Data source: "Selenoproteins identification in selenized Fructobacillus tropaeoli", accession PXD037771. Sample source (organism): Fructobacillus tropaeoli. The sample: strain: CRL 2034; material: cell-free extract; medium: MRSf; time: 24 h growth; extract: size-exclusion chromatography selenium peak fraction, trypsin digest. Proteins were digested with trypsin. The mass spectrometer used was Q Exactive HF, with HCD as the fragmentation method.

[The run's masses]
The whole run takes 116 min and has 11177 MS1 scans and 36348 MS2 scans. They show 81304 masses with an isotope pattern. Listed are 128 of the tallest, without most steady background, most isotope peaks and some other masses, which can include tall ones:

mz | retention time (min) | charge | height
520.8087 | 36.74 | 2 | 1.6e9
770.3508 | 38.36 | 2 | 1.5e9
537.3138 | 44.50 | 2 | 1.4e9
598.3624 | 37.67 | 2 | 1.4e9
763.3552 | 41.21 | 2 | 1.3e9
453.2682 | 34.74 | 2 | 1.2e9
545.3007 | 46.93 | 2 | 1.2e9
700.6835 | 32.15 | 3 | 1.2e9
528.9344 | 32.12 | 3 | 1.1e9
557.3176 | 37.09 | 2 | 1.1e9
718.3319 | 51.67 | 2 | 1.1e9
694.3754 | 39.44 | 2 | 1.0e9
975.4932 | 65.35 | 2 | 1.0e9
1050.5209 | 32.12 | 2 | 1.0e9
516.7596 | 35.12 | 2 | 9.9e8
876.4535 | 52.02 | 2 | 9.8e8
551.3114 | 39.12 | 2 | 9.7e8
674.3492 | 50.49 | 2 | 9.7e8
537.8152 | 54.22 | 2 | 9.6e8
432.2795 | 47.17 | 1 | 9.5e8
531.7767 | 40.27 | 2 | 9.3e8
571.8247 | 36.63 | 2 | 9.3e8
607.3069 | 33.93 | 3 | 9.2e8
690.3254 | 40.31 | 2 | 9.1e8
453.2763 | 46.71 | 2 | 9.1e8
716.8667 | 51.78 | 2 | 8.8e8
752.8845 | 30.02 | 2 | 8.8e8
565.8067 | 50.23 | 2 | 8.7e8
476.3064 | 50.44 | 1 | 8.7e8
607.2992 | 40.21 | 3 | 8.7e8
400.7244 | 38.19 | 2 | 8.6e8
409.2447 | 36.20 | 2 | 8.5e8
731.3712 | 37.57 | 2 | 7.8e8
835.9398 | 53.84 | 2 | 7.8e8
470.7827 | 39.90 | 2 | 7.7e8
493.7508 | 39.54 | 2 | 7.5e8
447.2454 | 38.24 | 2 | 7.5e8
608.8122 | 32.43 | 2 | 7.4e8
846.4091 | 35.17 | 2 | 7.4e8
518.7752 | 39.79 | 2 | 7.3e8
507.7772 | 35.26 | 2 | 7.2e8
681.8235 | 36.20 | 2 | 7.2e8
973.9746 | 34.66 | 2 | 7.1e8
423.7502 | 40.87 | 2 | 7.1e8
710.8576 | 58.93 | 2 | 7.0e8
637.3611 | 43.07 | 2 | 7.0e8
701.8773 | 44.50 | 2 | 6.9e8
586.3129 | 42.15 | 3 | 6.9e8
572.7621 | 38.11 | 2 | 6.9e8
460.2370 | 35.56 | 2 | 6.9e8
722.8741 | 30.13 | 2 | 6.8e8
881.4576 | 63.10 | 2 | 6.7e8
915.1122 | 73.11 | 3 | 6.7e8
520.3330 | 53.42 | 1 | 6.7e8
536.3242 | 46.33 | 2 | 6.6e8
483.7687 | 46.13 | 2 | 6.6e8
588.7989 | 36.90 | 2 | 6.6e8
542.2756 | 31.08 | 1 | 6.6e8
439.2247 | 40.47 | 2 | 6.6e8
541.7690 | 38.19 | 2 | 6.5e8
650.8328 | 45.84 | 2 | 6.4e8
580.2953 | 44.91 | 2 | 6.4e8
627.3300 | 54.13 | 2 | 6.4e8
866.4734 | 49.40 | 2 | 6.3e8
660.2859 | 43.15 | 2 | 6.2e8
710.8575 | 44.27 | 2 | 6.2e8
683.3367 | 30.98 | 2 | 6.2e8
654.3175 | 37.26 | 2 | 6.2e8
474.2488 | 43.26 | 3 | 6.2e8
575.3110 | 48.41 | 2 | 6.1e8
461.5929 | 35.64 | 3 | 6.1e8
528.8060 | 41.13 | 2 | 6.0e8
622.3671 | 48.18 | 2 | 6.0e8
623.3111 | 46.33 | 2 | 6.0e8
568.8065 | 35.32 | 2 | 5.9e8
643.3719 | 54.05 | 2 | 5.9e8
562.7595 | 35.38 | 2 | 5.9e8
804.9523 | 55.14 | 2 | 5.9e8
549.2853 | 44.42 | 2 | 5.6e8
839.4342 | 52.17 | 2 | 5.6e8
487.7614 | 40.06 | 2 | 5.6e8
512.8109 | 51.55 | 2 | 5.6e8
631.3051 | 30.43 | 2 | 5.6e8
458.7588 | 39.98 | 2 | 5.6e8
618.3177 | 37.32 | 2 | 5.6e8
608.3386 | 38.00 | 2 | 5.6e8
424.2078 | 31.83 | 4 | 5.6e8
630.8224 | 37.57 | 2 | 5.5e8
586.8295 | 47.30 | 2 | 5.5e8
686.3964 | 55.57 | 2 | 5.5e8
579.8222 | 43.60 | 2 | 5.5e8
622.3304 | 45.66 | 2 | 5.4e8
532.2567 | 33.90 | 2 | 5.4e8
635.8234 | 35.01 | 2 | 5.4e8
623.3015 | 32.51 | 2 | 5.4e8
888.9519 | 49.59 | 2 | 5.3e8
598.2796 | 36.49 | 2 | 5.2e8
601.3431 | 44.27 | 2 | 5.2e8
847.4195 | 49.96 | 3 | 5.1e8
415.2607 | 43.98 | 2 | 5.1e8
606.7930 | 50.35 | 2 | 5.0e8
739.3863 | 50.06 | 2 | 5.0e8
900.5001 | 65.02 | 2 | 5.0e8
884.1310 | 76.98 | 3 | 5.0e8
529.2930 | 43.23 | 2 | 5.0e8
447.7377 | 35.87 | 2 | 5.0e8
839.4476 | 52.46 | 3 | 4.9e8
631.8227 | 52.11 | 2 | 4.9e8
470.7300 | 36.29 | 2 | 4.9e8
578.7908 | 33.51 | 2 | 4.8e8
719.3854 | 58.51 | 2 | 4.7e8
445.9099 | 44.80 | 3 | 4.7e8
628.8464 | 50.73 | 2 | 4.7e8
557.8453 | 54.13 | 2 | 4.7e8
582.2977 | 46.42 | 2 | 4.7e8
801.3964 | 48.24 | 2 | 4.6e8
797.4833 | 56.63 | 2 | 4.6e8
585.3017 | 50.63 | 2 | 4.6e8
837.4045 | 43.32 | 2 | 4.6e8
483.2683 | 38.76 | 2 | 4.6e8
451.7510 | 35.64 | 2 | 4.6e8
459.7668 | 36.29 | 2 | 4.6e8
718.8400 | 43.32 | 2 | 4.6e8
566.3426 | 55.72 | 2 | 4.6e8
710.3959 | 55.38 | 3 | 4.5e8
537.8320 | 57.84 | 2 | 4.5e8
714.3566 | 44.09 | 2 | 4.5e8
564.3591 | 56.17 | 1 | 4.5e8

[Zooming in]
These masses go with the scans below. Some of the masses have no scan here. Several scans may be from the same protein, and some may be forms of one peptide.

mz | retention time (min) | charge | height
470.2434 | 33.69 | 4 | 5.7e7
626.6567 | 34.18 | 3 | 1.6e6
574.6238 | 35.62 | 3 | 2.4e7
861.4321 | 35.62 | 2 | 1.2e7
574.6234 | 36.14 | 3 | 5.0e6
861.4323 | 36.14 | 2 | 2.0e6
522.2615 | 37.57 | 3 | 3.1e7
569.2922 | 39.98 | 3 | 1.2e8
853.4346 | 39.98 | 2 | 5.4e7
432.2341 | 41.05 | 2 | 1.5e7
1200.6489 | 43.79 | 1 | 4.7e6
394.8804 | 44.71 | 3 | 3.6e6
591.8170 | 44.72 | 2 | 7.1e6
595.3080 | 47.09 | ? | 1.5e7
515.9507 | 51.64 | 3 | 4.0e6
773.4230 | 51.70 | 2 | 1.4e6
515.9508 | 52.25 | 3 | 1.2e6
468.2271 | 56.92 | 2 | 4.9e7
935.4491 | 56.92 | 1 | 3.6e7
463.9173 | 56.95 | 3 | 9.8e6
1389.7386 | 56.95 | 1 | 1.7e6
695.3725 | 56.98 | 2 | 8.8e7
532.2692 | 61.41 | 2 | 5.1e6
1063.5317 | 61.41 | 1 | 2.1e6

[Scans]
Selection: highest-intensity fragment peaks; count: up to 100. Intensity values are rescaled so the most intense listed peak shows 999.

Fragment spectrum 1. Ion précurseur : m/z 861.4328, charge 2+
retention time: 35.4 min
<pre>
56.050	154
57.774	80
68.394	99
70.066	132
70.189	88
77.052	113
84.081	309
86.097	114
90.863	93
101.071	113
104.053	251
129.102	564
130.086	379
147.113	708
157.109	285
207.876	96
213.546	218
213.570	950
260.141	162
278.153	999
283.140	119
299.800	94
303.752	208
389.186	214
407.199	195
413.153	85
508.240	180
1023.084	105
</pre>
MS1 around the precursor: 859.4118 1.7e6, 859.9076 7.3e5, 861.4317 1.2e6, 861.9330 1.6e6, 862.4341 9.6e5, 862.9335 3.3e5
Call: RPIITEASM[+15.9949]AQTEMK
ID confidence: probable
From: Large ribosomal subunit protein uL23 (rplW, A0A3F3HBM4)
What each peak is:
| m/z | ion |
|---|---|
| 70.066 | Imm-P |
| 84.081 | Imm-K-NH3 |
| 86.097 | Imm-L/I |
| 101.071 | Imm-Q |
| 104.053 | Imm-M |
| 129.102 | y1-H2O |
| 130.086 | y1-NH3 |
| 147.113 | y1 |
| 260.141 | y2-H2O |
| 278.153 | y2 |
| 389.186 | y3-H2O |
| 407.199 | y3 |
| 508.240 | y4 |

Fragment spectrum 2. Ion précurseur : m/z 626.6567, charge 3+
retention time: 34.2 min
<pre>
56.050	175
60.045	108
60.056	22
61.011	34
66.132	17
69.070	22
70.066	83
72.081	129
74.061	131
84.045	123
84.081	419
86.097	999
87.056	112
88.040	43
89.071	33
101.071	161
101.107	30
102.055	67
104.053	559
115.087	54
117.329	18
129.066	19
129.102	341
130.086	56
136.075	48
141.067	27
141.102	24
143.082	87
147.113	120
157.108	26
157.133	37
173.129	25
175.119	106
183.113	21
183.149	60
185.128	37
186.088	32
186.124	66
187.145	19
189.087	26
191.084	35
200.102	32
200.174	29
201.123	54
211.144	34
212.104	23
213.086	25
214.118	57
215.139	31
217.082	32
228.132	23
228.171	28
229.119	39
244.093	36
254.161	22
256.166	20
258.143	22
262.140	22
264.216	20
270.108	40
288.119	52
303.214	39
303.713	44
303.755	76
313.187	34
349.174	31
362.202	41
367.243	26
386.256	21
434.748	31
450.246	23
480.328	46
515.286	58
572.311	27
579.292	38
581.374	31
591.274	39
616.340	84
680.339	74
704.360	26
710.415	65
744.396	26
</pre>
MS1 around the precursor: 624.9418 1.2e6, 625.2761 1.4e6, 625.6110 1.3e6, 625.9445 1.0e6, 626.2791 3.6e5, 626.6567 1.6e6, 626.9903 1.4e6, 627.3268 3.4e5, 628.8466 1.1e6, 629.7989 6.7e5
Call: RPIITEASMAQTEM[+15.9949]KR
ID confidence: confident
From: Large ribosomal subunit protein uL23 (rplW, A0A3F3HBM4)
What each peak is:
| m/z | ion |
|---|---|
| 60.045 | Imm-S |
| 70.066 | Imm-P |
| 74.061 | Imm-T |
| 84.045 | Imm-E-H2O |
| 84.081 | Imm-K-NH3 |
| 86.097 | Imm-L/I |
| 101.071 | Imm-Q |
| 101.107 | Imm-K |
| 102.055 | Imm-E |
| 104.053 | Imm-M |
| 157.108 | y1-H2O |
| 175.119 | y1 |
| 254.161 | b2 |
| 270.108 | int. EAS-H2O |
| 288.119 | int. EAS |
| 303.214 | y2 |
| 367.243 | b3 |
| 434.748 | b8++ |
| 450.246 | y3 |
| 480.328 | b4 |
| 579.292 | y4 |
| 581.374 | b5 |
| 616.340 | y5-CH4SO |
| 680.339 | y5 |
| 710.415 | b6 |
| 744.396 | y6-CH4SO |

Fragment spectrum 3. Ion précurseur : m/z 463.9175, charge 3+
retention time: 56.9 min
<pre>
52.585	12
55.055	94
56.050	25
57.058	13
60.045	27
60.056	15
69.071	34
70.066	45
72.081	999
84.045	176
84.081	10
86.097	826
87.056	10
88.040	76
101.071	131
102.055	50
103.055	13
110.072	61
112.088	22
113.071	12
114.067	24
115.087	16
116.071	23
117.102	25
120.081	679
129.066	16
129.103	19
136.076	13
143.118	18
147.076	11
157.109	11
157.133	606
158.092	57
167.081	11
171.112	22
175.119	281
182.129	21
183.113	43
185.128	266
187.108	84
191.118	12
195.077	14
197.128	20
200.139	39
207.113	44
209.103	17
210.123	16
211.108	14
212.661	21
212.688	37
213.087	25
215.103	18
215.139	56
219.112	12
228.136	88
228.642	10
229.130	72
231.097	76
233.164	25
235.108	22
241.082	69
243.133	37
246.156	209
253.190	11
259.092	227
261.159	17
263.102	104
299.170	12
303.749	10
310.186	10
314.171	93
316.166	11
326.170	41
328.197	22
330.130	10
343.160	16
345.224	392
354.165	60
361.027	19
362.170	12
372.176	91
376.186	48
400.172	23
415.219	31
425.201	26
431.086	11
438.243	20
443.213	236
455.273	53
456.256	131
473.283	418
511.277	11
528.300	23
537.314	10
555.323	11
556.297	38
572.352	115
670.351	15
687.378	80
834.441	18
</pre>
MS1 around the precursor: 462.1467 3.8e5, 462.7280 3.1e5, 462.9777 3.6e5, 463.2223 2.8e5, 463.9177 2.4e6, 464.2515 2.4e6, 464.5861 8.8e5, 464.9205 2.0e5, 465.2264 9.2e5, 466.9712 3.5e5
Call: AIEEIFDVQVAR
ID confidence: confident
From: Large ribosomal subunit protein uL23 (rplW, A0A3F3HBM4)
What each peak is:
| m/z | ion |
|---|---|
| 72.081 | Imm-V |
| 84.045 | Imm-E-H2O |
| 86.097 | Imm-L/I |
| 88.040 | Imm-D |
| 101.071 | Imm-Q |
| 102.055 | Imm-E |
| 112.088 | Imm-R-NH3 |
| 120.081 | Imm-F |
| 143.118 | int. VA-CO |
| 157.109 | y1-H2O |
| 157.133 | a2 |
| 158.092 | y1-NH3 |
| 171.112 | int. VA |
| 175.119 | y1 |
| 185.128 | b2 |
| 187.108 | int. DV-CO |
| 200.139 | int. VQ-CO |
| 215.103 | int. DV |
| 215.139 | int. IE-CO |
| 228.136 | int. VQ |
| 229.130 | y2-NH3 |
| 231.097 | int. EE-CO |
| 233.164 | int. IF-CO |
| 235.108 | int. FD-CO |
| 241.082 | int. EE-H2O |
| 243.133 | int. IE |
| 246.156 | y2 |
| 259.092 | int. EE |
| 261.159 | int. IF |
| 263.102 | int. FD |
| 299.170 | int. QVA |
| 314.171 | b3 |
| 328.197 | y3-NH3 |
| 343.160 | int. DVQ |
| 345.224 | y3 |
| 354.165 | int. IEE-H2O |
| 362.170 | int. FDV |
| 372.176 | int. IEE |
| 376.186 | int. IFD |
| 415.219 | a4 |
| 425.201 | b4-H2O |
| 443.213 | b4 |
| 455.273 | y4-H2O |
| 456.256 | y4-NH3 |
| 473.283 | y4 |
| 528.300 | a5 |
| 555.323 | y5-NH3 |
| 556.297 | b5 |
| 572.352 | y5 |
| 670.351 | y6-NH3 |
| 687.378 | y6 |
| 834.441 | y7 |

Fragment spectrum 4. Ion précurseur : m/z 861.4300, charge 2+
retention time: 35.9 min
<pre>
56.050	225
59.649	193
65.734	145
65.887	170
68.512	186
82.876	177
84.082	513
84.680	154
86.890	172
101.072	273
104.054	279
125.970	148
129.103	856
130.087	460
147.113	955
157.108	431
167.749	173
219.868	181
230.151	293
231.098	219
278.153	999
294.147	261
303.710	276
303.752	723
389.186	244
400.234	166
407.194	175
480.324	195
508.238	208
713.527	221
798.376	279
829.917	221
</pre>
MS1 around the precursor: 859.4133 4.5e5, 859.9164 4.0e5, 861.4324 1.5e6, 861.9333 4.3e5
The same precursor as scan 1 and at about the same time. Recurring here: that scan's y1, y2, y3 and y4.
Call: RPIITEASM[+15.9949]AQTEMK
ID confidence: probable
From: Large ribosomal subunit protein uL23 (rplW, A0A3F3HBM4)
What each peak is:
| m/z | ion |
|---|---|
| 84.082 | Imm-K-NH3 |
| 101.072 | Imm-Q |
| 104.054 | Imm-M |
| 129.103 | y1-H2O |
| 130.087 | y1-NH3 |
| 147.113 | y1 |
| 278.153 | y2 |
| 389.186 | y3-H2O |
| 407.194 | y3 |
| 480.324 | b4 |
| 508.238 | y4 |

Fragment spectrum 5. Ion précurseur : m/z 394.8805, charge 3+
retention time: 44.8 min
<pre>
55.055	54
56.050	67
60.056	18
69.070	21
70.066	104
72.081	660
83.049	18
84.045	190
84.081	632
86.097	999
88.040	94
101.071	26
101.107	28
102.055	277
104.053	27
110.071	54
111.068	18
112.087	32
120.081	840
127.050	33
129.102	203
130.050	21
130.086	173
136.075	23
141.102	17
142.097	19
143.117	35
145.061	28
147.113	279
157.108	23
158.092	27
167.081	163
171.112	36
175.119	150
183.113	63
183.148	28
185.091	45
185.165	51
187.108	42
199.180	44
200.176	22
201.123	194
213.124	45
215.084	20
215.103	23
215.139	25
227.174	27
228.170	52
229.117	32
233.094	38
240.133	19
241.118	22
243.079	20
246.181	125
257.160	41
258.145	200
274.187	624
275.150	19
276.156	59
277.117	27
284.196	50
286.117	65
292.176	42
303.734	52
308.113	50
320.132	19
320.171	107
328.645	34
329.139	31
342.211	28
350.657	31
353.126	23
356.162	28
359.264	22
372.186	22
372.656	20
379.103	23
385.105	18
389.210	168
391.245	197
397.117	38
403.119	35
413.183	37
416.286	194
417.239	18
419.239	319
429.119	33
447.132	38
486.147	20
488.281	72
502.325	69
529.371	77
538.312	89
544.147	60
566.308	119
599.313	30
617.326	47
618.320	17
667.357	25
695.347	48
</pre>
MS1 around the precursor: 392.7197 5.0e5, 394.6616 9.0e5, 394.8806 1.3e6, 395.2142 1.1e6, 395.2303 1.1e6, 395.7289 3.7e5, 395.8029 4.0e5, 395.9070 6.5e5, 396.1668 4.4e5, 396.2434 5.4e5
Call: RYVFEVDVR
ID confidence: confident
From: Large ribosomal subunit protein uL23 (rplW, A0A3F3HBM4)
What each peak is:
| m/z | ion |
|---|---|
| 72.081 | Imm-V |
| 84.045 | Imm-E-H2O |
| 88.040 | Imm-D |
| 102.055 | Imm-E |
| 112.087 | Imm-R-NH3 |
| 120.081 | Imm-F |
| 136.075 | Imm-Y |
| 157.108 | y1-H2O |
| 158.092 | y1-NH3 |
| 175.119 | y1 |
| 257.160 | y2-NH3 |
| 274.187 | y2 |
| 292.176 | a2 |
| 320.171 | b2 |
| 372.186 | y3-NH3 |
| 389.210 | y3 |
| 391.245 | a3 |
| 419.239 | b3 |
| 488.281 | y4 |
| 538.312 | a4 |
| 566.308 | b4 |
| 599.313 | y5-H2O |
| 617.326 | y5 |
| 667.357 | a5 |
| 695.347 | b5 |

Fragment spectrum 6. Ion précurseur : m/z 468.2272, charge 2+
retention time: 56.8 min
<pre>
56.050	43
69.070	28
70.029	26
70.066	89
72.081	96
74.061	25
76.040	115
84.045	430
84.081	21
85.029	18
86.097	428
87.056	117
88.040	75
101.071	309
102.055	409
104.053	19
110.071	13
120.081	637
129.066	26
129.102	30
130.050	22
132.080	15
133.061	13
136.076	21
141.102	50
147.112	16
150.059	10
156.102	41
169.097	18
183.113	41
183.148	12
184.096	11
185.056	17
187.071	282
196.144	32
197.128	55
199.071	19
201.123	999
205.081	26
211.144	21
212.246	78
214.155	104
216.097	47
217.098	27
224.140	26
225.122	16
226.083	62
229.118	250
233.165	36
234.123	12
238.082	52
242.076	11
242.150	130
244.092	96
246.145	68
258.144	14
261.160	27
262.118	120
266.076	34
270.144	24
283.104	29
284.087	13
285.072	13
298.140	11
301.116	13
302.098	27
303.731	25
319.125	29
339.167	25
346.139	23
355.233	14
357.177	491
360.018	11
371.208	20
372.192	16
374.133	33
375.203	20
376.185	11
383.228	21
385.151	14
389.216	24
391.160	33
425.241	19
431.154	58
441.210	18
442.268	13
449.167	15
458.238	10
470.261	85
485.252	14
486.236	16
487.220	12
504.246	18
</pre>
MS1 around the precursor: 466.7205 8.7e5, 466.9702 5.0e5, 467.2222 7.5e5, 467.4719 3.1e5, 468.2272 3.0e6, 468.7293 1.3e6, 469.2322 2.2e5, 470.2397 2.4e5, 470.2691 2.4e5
Call: DIQIFNEG
ID confidence: probable
From: Large ribosomal subunit protein uL23 (rplW, A0A3F3HBM4)
What each peak is:
| m/z | ion |
|---|---|
| 76.040 | y1 |
| 84.045 | Imm-E-H2O |
| 86.097 | Imm-L/I |
| 87.056 | Imm-N |
| 88.040 | a1 |
| 101.071 | Imm-Q |
| 102.055 | Imm-E |
| 120.081 | Imm-F |
| 187.071 | y2-H2O |
| 201.123 | a2 |
| 205.081 | y2 |
| 214.155 | int. IQ-CO |
| 216.097 | int. NE-CO |
| 226.083 | int. NE-H2O |
| 229.118 | b2 |
| 233.165 | int. IF-CO |
| 234.123 | int. FN-CO |
| 242.150 | int. IQ |
| 244.092 | int. NE |
| 261.160 | int. IF |
| 262.118 | int. FN |
| 301.116 | y3-H2O |
| 302.098 | y3-NH3 |
| 319.125 | y3 |
| 339.167 | b3-H2O |
| 355.233 | int. IQI |
| 357.177 | b3 |
| 375.203 | int. IFN |
| 389.216 | int. QIF |
| 391.160 | int. FNE |
| 442.268 | a4 |
| 449.167 | y4-NH3 |
| 470.261 | b4 |
| 504.246 | int. IFNE |

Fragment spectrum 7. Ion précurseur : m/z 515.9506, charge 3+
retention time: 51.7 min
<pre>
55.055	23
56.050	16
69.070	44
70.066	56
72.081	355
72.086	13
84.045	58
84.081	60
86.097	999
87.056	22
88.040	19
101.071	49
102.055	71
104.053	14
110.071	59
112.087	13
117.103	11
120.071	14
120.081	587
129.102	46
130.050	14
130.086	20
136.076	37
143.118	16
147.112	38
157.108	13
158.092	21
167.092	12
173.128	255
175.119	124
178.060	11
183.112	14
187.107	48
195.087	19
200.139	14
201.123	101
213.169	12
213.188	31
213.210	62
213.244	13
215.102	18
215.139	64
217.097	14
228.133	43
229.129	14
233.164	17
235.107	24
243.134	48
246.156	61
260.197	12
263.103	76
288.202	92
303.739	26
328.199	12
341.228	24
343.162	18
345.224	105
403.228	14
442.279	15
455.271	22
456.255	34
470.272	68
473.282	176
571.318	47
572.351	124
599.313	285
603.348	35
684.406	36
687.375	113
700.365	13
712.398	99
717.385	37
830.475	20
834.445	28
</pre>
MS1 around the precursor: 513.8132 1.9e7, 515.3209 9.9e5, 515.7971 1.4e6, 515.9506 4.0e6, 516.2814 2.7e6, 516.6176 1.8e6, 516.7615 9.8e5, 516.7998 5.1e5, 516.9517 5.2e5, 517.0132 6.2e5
Compared with scan 3, the neutral mass is about 156.10 Da heavier. Recurring here: that scan's y1, y2, y3, y4, y5, y6 and y7. Shifted by that mass: scan 3's b2 to 341.228 (b3 here), b3 to 470.272 (b4 here), b4 to 599.313 (b5 here), b5 to 712.398 (b6 here).
Call: RAIEEIFDVQVAR
ID confidence: confident
From: Large ribosomal subunit protein uL23 (rplW, A0A3F3HBM4)
What each peak is:
| m/z | ion |
|---|---|
| 72.081 | Imm-V |
| 84.045 | Imm-E-H2O |
| 86.097 | Imm-L/I |
| 88.040 | Imm-D |
| 101.071 | Imm-Q |
| 102.055 | Imm-E |
| 112.087 | Imm-R-NH3 |
| 120.081 | Imm-F |
| 157.108 | y1-H2O |
| 158.092 | y1-NH3 |
| 175.119 | y1 |
| 187.107 | int. DV-CO |
| 200.139 | int. VQ-CO |
| 215.102 | int. DV |
| 215.139 | int. IE-CO |
| 228.133 | int. VQ |
| 229.129 | y2-NH3 |
| 235.107 | int. FD-CO |
| 243.134 | int. IE |
| 246.156 | y2 |
| 263.103 | int. FD |
| 328.199 | y3-NH3 |
| 341.228 | b3 |
| 343.162 | int. DVQ |
| 345.224 | y3 |
| 442.279 | a4 |
| 455.271 | y4-H2O |
| 456.255 | y4-NH3 |
| 470.272 | b4 |
| 473.282 | y4 |
| 571.318 | a5 |
| 572.351 | y5 |
| 599.313 | b5 |
| 684.406 | a6 |
| 687.375 | y6 |
| 712.398 | b6 |
| 834.445 | y7 |

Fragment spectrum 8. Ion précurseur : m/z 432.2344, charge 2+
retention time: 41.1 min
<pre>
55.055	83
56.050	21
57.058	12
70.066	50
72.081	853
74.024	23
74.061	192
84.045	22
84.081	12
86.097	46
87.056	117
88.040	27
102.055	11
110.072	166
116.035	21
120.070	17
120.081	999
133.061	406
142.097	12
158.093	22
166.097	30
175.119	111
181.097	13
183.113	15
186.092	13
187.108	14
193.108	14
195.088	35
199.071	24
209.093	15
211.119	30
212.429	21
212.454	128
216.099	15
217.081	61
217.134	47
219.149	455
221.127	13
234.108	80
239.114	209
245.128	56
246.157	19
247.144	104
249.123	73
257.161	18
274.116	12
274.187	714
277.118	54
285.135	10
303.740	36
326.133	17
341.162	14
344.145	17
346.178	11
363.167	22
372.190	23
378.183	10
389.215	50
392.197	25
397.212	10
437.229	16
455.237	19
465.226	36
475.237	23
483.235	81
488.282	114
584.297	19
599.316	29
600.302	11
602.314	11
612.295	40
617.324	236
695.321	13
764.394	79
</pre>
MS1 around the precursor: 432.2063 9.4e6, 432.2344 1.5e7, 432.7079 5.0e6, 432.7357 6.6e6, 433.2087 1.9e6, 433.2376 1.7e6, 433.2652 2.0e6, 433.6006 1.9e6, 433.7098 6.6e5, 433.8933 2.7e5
Against scan 5, this peptide measures about 319.17 Da lighter. Recurring here: that scan's y1, y2, y3, y4 and y5. Shifted by that mass: that scan's b4 to 247.144 (b2 here).
Call: VFEVDVR
ID confidence: confident
From: Large ribosomal subunit protein uL23 (rplW, A0A3F3HBM4)
What each peak is:
| m/z | ion |
|---|---|
| 72.081 | Imm-V |
| 84.045 | Imm-E-H2O |
| 88.040 | Imm-D |
| 102.055 | Imm-E |
| 120.081 | Imm-F |
| 158.093 | y1-NH3 |
| 175.119 | y1 |
| 219.149 | a2 |
| 247.144 | b2 |
| 249.123 | int. FE-CO |
| 257.161 | y2-NH3 |
| 274.187 | y2 |
| 277.118 | int. FE |
| 326.133 | int. EVD-H2O |
| 344.145 | int. EVD |
| 372.190 | y3-NH3 |
| 389.215 | y3 |
| 488.282 | y4 |
| 599.316 | y5-H2O |
| 600.302 | y5-NH3 |
| 617.324 | y5 |
| 764.394 | y6 |

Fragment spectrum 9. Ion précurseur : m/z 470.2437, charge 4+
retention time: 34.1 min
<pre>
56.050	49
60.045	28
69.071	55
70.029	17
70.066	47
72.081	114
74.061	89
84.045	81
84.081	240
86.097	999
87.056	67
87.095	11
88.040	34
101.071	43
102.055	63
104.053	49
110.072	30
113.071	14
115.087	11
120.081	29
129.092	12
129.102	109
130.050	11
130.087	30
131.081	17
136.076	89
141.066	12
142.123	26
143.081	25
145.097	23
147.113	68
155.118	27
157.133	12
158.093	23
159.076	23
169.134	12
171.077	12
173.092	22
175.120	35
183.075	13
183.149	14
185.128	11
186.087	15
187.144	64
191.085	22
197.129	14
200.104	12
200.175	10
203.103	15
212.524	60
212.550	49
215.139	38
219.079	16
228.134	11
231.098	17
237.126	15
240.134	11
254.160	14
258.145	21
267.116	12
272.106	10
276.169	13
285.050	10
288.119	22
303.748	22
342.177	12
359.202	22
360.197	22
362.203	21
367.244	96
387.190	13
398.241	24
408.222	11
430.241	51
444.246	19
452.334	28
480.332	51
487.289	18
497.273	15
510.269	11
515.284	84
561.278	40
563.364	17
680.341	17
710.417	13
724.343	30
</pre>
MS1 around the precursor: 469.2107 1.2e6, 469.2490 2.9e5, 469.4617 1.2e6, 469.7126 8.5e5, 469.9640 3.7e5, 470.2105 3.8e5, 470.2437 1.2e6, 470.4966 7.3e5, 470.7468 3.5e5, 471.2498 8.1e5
The same neutral mass as scan 2, at another charge and at about the same time. Recurring here: that scan's b2, b3, b4, b6, y1 and y5.
Call: RPIITEASMAQTEM[+15.9949]KR
ID confidence: probable
From: Large ribosomal subunit protein uL23 (rplW, A0A3F3HBM4)
What each peak is:
| m/z | ion |
|---|---|
| 60.045 | Imm-S |
| 70.066 | Imm-P |
| 74.061 | Imm-T |
| 84.045 | Imm-E-H2O |
| 84.081 | Imm-K-NH3 |
| 86.097 | Imm-L/I |
| 101.071 | Imm-Q |
| 102.055 | Imm-E |
| 104.053 | Imm-M |
| 158.093 | y1-NH3 |
| 175.120 | y1 |
| 254.160 | b2 |
| 288.119 | int. EAS |
| 367.244 | b3 |
| 452.334 | a4 |
| 480.332 | b4 |
| 561.278 | y4-H2O |
| 563.364 | b5-H2O |
| 680.341 | y5 |
| 710.417 | b6 |

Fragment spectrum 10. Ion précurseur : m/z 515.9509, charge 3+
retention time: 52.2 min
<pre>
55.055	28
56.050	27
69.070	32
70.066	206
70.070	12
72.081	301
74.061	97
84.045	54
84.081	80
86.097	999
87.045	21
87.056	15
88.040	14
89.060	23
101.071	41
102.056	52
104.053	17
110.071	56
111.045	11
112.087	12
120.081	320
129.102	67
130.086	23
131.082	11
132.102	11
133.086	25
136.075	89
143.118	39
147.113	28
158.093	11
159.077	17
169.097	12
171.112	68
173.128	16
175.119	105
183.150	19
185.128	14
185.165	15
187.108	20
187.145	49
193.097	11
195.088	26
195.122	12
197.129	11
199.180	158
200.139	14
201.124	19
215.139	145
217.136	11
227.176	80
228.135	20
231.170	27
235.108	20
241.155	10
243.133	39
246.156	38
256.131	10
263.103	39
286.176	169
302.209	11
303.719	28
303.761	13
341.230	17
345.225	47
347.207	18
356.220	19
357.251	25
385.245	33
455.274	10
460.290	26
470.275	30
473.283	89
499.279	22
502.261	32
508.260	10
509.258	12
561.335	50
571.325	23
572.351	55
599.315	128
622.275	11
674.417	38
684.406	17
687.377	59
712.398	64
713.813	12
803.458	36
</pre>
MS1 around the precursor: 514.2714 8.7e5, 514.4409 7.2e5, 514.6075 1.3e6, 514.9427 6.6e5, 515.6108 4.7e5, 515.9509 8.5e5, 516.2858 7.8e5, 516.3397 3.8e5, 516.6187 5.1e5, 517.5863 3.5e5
The same precursor as scan 7. Recurring here: that scan's b5, b6, y1, y2, y3, y4, y5 and y6.
Call: RAIEEIFDVQVAR
ID confidence: confident
From: Large ribosomal subunit protein uL23 (rplW, A0A3F3HBM4)
What each peak is:
| m/z | ion |
|---|---|
| 72.081 | Imm-V |
| 84.045 | Imm-E-H2O |
| 86.097 | Imm-L/I |
| 88.040 | Imm-D |
| 101.071 | Imm-Q |
| 102.056 | Imm-E |
| 112.087 | Imm-R-NH3 |
| 120.081 | Imm-F |
| 143.118 | int. VA-CO |
| 158.093 | y1-NH3 |
| 171.112 | int. VA |
| 175.119 | y1 |
| 185.128 | int. AI |
| 200.139 | int. VQ-CO |
| 215.139 | int. IE-CO |
| 228.135 | int. VQ |
| 235.108 | int. FD-CO |
| 243.133 | int. IE |
| 246.156 | y2 |
| 263.103 | int. FD |
| 341.230 | b3 |
| 345.225 | y3 |
| 455.274 | y4-H2O |
| 470.275 | b4 |
| 473.283 | y4 |
| 572.351 | y5 |
| 599.315 | b5 |
| 684.406 | a6 |
| 687.377 | y6 |
| 712.398 | b6 |

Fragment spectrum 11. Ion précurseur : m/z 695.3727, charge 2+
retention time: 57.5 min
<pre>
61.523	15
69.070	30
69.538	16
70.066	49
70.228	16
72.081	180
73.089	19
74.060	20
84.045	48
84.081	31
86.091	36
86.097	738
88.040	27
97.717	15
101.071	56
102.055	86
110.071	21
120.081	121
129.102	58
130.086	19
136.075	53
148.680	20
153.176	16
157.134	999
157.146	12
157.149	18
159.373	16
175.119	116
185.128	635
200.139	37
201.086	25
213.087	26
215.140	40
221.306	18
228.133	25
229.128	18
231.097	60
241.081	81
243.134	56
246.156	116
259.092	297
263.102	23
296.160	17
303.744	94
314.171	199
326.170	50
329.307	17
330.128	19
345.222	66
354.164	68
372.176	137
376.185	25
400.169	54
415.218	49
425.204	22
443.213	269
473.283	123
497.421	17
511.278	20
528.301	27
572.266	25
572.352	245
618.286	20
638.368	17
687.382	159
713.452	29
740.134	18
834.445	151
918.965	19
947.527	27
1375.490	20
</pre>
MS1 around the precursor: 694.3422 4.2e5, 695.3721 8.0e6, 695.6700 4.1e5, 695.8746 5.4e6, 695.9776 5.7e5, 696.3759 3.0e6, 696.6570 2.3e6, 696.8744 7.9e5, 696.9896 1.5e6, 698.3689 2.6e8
The same neutral mass as scan 3, in a different charge state. The peaks in common include scan 3's b4, y1, y2, y3, y4, y5, y6 and y7.
Call: AIEEIFDVQVAR
ID confidence: confident
From: Large ribosomal subunit protein uL23 (rplW, A0A3F3HBM4)
What each peak is:
| m/z | ion |
|---|---|
| 72.081 | Imm-V |
| 84.045 | Imm-E-H2O |
| 86.097 | Imm-L/I |
| 88.040 | Imm-D |
| 101.071 | Imm-Q |
| 102.055 | Imm-E |
| 120.081 | Imm-F |
| 157.134 | a2 |
| 175.119 | y1 |
| 185.128 | b2 |
| 200.139 | int. VQ-CO |
| 215.140 | int. IE-CO |
| 228.133 | int. VQ |
| 229.128 | y2-NH3 |
| 231.097 | int. EE-CO |
| 241.081 | int. EE-H2O |
| 243.134 | int. IE |
| 246.156 | y2 |
| 259.092 | int. EE |
| 263.102 | int. FD |
| 296.160 | b3-H2O |
| 314.171 | b3 |
| 345.222 | y3 |
| 354.164 | int. IEE-H2O |
| 372.176 | int. IEE |
| 376.185 | int. IFD |
| 415.218 | a4 |
| 425.204 | b4-H2O |
| 443.213 | b4 |
| 473.283 | y4 |
| 572.352 | y5 |
| 687.382 | y6 |
| 834.445 | y7 |
| 947.527 | y8 |

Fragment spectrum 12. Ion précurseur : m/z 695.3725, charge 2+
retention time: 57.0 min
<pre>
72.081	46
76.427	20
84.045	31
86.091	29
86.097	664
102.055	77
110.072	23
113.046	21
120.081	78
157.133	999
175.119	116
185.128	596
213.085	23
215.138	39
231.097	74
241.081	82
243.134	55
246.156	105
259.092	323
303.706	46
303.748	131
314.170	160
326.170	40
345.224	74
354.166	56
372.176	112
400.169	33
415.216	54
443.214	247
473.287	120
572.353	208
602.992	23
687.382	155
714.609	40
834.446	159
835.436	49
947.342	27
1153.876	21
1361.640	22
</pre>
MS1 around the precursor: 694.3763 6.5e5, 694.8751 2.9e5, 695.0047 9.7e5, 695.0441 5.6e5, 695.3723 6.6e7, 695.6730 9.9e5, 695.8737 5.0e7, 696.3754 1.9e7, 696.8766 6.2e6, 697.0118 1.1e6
The same neutral mass as scan 3, at another charge and at about the same time. Recurring here: scan 3's b4, y1, y2, y3, y4, y5, y6 and y7.
Call: AIEEIFDVQVAR
ID confidence: confident
From: Large ribosomal subunit protein uL23 (rplW, A0A3F3HBM4)
What each peak is:
| m/z | ion |
|---|---|
| 72.081 | Imm-V |
| 84.045 | Imm-E-H2O |
| 86.097 | Imm-L/I |
| 102.055 | Imm-E |
| 120.081 | Imm-F |
| 157.133 | a2 |
| 175.119 | y1 |
| 185.128 | b2 |
| 215.138 | int. IE-CO |
| 231.097 | int. EE-CO |
| 241.081 | int. EE-H2O |
| 243.134 | int. IE |
| 246.156 | y2 |
| 259.092 | int. EE |
| 314.170 | b3 |
| 345.224 | y3 |
| 354.166 | int. IEE-H2O |
| 372.176 | int. IEE |
| 415.216 | a4 |
| 443.214 | b4 |
| 473.287 | y4 |
| 572.353 | y5 |
| 687.382 | y6 |
| 834.446 | y7 |

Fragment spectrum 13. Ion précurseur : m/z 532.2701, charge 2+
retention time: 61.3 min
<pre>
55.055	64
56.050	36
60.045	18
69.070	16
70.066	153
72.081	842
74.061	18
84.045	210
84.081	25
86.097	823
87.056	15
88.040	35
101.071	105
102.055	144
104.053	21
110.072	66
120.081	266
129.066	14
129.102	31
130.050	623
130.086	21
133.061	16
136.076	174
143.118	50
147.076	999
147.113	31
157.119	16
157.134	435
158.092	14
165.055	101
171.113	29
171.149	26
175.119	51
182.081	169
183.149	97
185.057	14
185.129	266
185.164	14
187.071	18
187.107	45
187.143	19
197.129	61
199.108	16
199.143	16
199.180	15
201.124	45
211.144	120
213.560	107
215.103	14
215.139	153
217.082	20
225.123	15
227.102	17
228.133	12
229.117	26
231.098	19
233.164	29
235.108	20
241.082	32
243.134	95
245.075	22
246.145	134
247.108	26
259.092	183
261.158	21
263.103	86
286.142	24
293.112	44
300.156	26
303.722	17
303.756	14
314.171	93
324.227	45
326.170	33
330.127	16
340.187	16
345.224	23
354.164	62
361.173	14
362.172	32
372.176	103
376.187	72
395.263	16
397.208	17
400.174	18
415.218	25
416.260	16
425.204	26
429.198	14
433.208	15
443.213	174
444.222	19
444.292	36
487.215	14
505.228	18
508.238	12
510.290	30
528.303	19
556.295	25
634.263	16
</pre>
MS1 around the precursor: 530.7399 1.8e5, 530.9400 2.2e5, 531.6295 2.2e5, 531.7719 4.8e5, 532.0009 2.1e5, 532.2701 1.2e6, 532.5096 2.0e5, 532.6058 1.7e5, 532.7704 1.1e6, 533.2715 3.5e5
Compared with scan 12, the neutral mass is about 326.20 Da lighter. Recurring here: scan 12's b2, b3 and b4. Shifted by that mass: scan 12's y4 to 147.076 (y1 here), y5 to 246.145 (y2 here), y6 to 361.173 (y3 here), y7 to 508.238 (y4 here).
Call: AIEEIFDVQ
ID confidence: confident
From: Large ribosomal subunit protein uL23 (rplW, A0A3F3HBM4)
What each peak is:
| m/z | ion |
|---|---|
| 72.081 | Imm-V |
| 84.045 | Imm-E-H2O |
| 86.097 | Imm-L/I |
| 88.040 | Imm-D |
| 101.071 | Imm-Q |
| 102.055 | Imm-E |
| 120.081 | Imm-F |
| 129.066 | y1-H2O |
| 130.050 | y1-NH3 |
| 147.076 | y1 |
| 157.134 | a2 |
| 185.129 | b2 |
| 187.107 | int. DV-CO |
| 215.103 | int. DV |
| 215.139 | int. IE-CO |
| 225.123 | int. IE-H2O |
| 228.133 | y2-H2O |
| 229.117 | y2-NH3 |
| 231.098 | int. EE-CO |
| 233.164 | int. IF-CO |
| 235.108 | int. FD-CO |
| 241.082 | int. EE-H2O |
| 243.134 | int. IE |
| 246.145 | y2 |
| 259.092 | int. EE |
| 261.158 | int. IF |
| 263.103 | int. FD |
| 314.171 | b3 |
| 354.164 | int. IEE-H2O |
| 361.173 | y3 |
| 362.172 | int. FDV |
| 372.176 | int. IEE |
| 376.187 | int. IFD |
| 415.218 | a4 |
| 425.204 | b4-H2O |
| 443.213 | b4 |
| 505.228 | int. EIFD |
| 508.238 | y4 |
| 528.303 | a5 |
| 556.295 | b5 |

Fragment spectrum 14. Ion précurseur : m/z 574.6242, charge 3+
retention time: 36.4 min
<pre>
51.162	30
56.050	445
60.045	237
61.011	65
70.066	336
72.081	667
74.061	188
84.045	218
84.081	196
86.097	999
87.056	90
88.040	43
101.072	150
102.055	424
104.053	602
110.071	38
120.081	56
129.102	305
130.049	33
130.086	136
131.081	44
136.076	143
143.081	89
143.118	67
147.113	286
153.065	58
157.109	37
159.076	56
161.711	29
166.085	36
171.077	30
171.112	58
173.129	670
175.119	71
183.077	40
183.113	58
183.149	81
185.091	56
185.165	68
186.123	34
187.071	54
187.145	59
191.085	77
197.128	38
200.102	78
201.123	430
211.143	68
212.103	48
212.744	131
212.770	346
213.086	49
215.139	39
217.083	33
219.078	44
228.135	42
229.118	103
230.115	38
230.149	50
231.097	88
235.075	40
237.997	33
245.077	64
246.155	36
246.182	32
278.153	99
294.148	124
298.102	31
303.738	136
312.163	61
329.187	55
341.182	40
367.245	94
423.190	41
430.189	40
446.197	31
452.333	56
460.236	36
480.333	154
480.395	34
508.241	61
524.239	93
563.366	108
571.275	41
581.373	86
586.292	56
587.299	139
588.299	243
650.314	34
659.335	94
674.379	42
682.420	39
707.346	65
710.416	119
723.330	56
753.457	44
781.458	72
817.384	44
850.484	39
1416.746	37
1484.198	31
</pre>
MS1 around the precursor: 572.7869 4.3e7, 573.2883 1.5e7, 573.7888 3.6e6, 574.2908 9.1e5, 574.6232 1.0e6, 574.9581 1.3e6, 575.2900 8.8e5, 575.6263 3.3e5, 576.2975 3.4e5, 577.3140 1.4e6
Against scan 9, the neutral mass is about 156.09 Da lighter. Recurring here: that scan's b3, b4 and b6. Moved by the same mass: scan 9's y5 to 524.239 (y4 here).
Call: RPIITEASMAQTEM[+15.9949]K
ID confidence: probable
From: Large ribosomal subunit protein uL23 (rplW, A0A3F3HBM4)
What each peak is:
| m/z | ion |
|---|---|
| 60.045 | Imm-S |
| 70.066 | Imm-P |
| 74.061 | y1++ |
| 84.045 | Imm-E-H2O |
| 84.081 | Imm-K-NH3 |
| 86.097 | Imm-L/I |
| 101.072 | Imm-Q |
| 102.055 | Imm-E |
| 104.053 | Imm-M |
| 129.102 | y1-H2O |
| 130.086 | y1-NH3 |
| 147.113 | y1 |
| 175.119 | b3-H2O++ |
| 212.103 | y3++ |
| 230.149 | y2-CH4SO |
| 294.148 | y2 |
| 367.245 | b3 |
| 423.190 | y3 |
| 452.333 | a4 |
| 480.333 | b4 |
| 524.239 | y4 |
| 563.366 | b5-H2O |
| 581.373 | b5 |
| 588.299 | y5-CH4SO |
| 659.335 | y6-CH4SO |
| 682.420 | a6 |
| 710.416 | b6 |
| 723.330 | y6 |
| 753.457 | a7 |
| 781.458 | b7 |
| 850.484 | b8-H2O |

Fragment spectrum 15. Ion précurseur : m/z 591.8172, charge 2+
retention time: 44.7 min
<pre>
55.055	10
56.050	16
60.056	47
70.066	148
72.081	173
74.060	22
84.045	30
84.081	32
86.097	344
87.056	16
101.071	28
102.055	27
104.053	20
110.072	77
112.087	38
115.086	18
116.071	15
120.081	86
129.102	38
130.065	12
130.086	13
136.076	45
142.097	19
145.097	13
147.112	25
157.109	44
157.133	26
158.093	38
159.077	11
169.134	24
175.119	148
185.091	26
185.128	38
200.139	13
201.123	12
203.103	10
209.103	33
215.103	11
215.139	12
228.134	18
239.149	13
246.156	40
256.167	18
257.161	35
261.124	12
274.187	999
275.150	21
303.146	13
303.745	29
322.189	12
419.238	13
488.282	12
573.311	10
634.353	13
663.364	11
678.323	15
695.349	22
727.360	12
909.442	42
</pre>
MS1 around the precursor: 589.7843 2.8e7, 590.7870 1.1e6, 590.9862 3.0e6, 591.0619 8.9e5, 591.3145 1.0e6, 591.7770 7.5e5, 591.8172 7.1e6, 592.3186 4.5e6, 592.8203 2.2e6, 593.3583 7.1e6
Same neutral mass as scan 5, in a different charge state and at about the same time. Shared peaks include scan 5's b3, b5, y1, y2 and y4.
Call: RYVFEVDVR
ID confidence: confident
From: Large ribosomal subunit protein uL23 (rplW, A0A3F3HBM4)
What each peak is:
| m/z | ion |
|---|---|
| 72.081 | Imm-V |
| 84.045 | Imm-E-H2O |
| 102.055 | Imm-E |
| 112.087 | Imm-R-NH3 |
| 120.081 | Imm-F |
| 136.076 | Imm-Y |
| 157.109 | y1-H2O |
| 158.093 | y1-NH3 |
| 175.119 | y1 |
| 215.103 | int. VD |
| 257.161 | y2-NH3 |
| 274.187 | y2 |
| 303.146 | b2-NH3 |
| 419.238 | b3 |
| 488.282 | y4 |
| 678.323 | b5-NH3 |
| 695.349 | b5 |
| 909.442 | b7 |

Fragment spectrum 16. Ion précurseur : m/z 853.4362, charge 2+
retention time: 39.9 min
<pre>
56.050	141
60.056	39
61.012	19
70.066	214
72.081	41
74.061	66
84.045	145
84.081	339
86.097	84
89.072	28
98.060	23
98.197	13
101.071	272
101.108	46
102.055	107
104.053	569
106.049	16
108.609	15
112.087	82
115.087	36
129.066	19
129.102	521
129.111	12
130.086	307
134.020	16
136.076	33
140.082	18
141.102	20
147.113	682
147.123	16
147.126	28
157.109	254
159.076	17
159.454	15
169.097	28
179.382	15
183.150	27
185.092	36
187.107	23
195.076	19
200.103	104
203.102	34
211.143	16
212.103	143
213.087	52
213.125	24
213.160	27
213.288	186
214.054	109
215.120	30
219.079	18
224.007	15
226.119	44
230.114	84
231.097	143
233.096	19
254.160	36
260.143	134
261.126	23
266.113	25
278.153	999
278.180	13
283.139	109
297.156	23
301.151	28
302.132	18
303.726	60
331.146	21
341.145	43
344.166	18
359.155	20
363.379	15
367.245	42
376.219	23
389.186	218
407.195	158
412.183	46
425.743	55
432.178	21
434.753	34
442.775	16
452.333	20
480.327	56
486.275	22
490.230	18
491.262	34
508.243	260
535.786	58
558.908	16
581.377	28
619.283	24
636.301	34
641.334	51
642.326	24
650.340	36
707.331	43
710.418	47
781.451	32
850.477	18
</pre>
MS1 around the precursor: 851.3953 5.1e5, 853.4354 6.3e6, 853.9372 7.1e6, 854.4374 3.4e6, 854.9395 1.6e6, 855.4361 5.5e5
Compared with scan 4, this peptide measures about 15.99 Da lighter. Shared peaks include scan 4's b4, y1, y2, y3 and y4.
Call: RPIITEASMAQTEMK
ID confidence: confident
From: Large ribosomal subunit protein uL23 (rplW, A0A3F3HBM4)
What each peak is:
| m/z | ion |
|---|---|
| 70.066 | Imm-P |
| 74.061 | Imm-T |
| 84.045 | Imm-E-H2O |
| 84.081 | Imm-K-NH3 |
| 86.097 | Imm-L/I |
| 101.071 | Imm-Q |
| 101.108 | Imm-K |
| 102.055 | Imm-E |
| 104.053 | Imm-M |
| 112.087 | Imm-R-NH3 |
| 129.102 | y1-H2O |
| 129.111 | a1 |
| 130.086 | y1-NH3 |
| 147.113 | y1 |
| 159.076 | int. AS |
| 183.150 | int. PI-CO |
| 200.103 | int. AQ |
| 203.102 | int. TE-CO |
| 211.143 | int. PI |
| 212.103 | int. QT-H2O |
| 213.087 | int. TE-H2O |
| 219.079 | int. SM |
| 230.114 | int. QT |
| 231.097 | int. TE |
| 254.160 | b2 |
| 260.143 | y2-H2O |
| 261.126 | y2-NH3 |
| 278.153 | y2 |
| 283.139 | int. AQT-H2O |
| 301.151 | int. AQT |
| 302.132 | int. TEA |
| 331.146 | int. MAQ |
| 341.145 | int. QTE-H2O |
| 359.155 | int. QTE |
| 367.245 | b3 |
| 389.186 | y3-H2O |
| 407.195 | y3 |
| 425.743 | b8-H2O++ |
| 452.333 | a4 |
| 480.327 | b4 |
| 490.230 | y4-H2O |
| 491.262 | b9-H2O++ |
| 508.243 | y4 |
| 535.786 | b10++ |
| 581.377 | b5 |
| 636.301 | y5 |
| 641.334 | b12-H2O++ |
| 650.340 | b12++ |
| 707.331 | y6 |
| 710.418 | b6 |
| 781.451 | b7 |
| 850.477 | b8-H2O |

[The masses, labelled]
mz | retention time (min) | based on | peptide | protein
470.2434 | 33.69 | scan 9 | RPIITEASMAQTEM[+15.9949]KR | rplW
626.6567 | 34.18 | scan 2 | RPIITEASMAQTEM[+15.9949]KR | rplW
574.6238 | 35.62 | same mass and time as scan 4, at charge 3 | RPIITEASM[+15.9949]AQTEMK | rplW
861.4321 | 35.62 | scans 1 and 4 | RPIITEASM[+15.9949]AQTEMK | rplW
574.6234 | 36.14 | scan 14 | RPIITEASMAQTEM[+15.9949]K | rplW
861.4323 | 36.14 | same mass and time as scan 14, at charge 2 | RPIITEASMAQTEM[+15.9949]K | rplW
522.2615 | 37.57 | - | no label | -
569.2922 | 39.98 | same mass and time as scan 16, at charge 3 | RPIITEASMAQTEMK | rplW
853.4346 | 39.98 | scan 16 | RPIITEASMAQTEMK | rplW
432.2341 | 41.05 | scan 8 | VFEVDVR | rplW
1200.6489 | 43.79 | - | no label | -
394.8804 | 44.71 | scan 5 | RYVFEVDVR | rplW
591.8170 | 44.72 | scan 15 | RYVFEVDVR | rplW
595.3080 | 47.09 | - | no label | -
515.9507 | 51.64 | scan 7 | RAIEEIFDVQVAR | rplW
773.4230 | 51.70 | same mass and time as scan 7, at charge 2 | RAIEEIFDVQVAR | rplW
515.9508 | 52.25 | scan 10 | RAIEEIFDVQVAR | rplW
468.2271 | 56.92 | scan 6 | DIQIFNEG | rplW
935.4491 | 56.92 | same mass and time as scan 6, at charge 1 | DIQIFNEG | rplW
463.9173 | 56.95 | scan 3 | AIEEIFDVQVAR | rplW
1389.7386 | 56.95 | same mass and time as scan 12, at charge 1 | AIEEIFDVQVAR | rplW
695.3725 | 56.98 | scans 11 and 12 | AIEEIFDVQVAR | rplW
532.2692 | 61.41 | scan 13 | AIEEIFDVQ | rplW
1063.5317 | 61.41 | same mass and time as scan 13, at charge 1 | AIEEIFDVQ | rplW

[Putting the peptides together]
- Scans 1, 2, 3, 4, 5, 6, 7, 8, 9, 10, 11, 12, 13, 14, 15 and 16: 8 peptides of Large ribosomal subunit protein uL23 (rplW, A0A3F3HBM4). These scans cover residues 9-32, 40-52 and 88-95 of its 95 residues.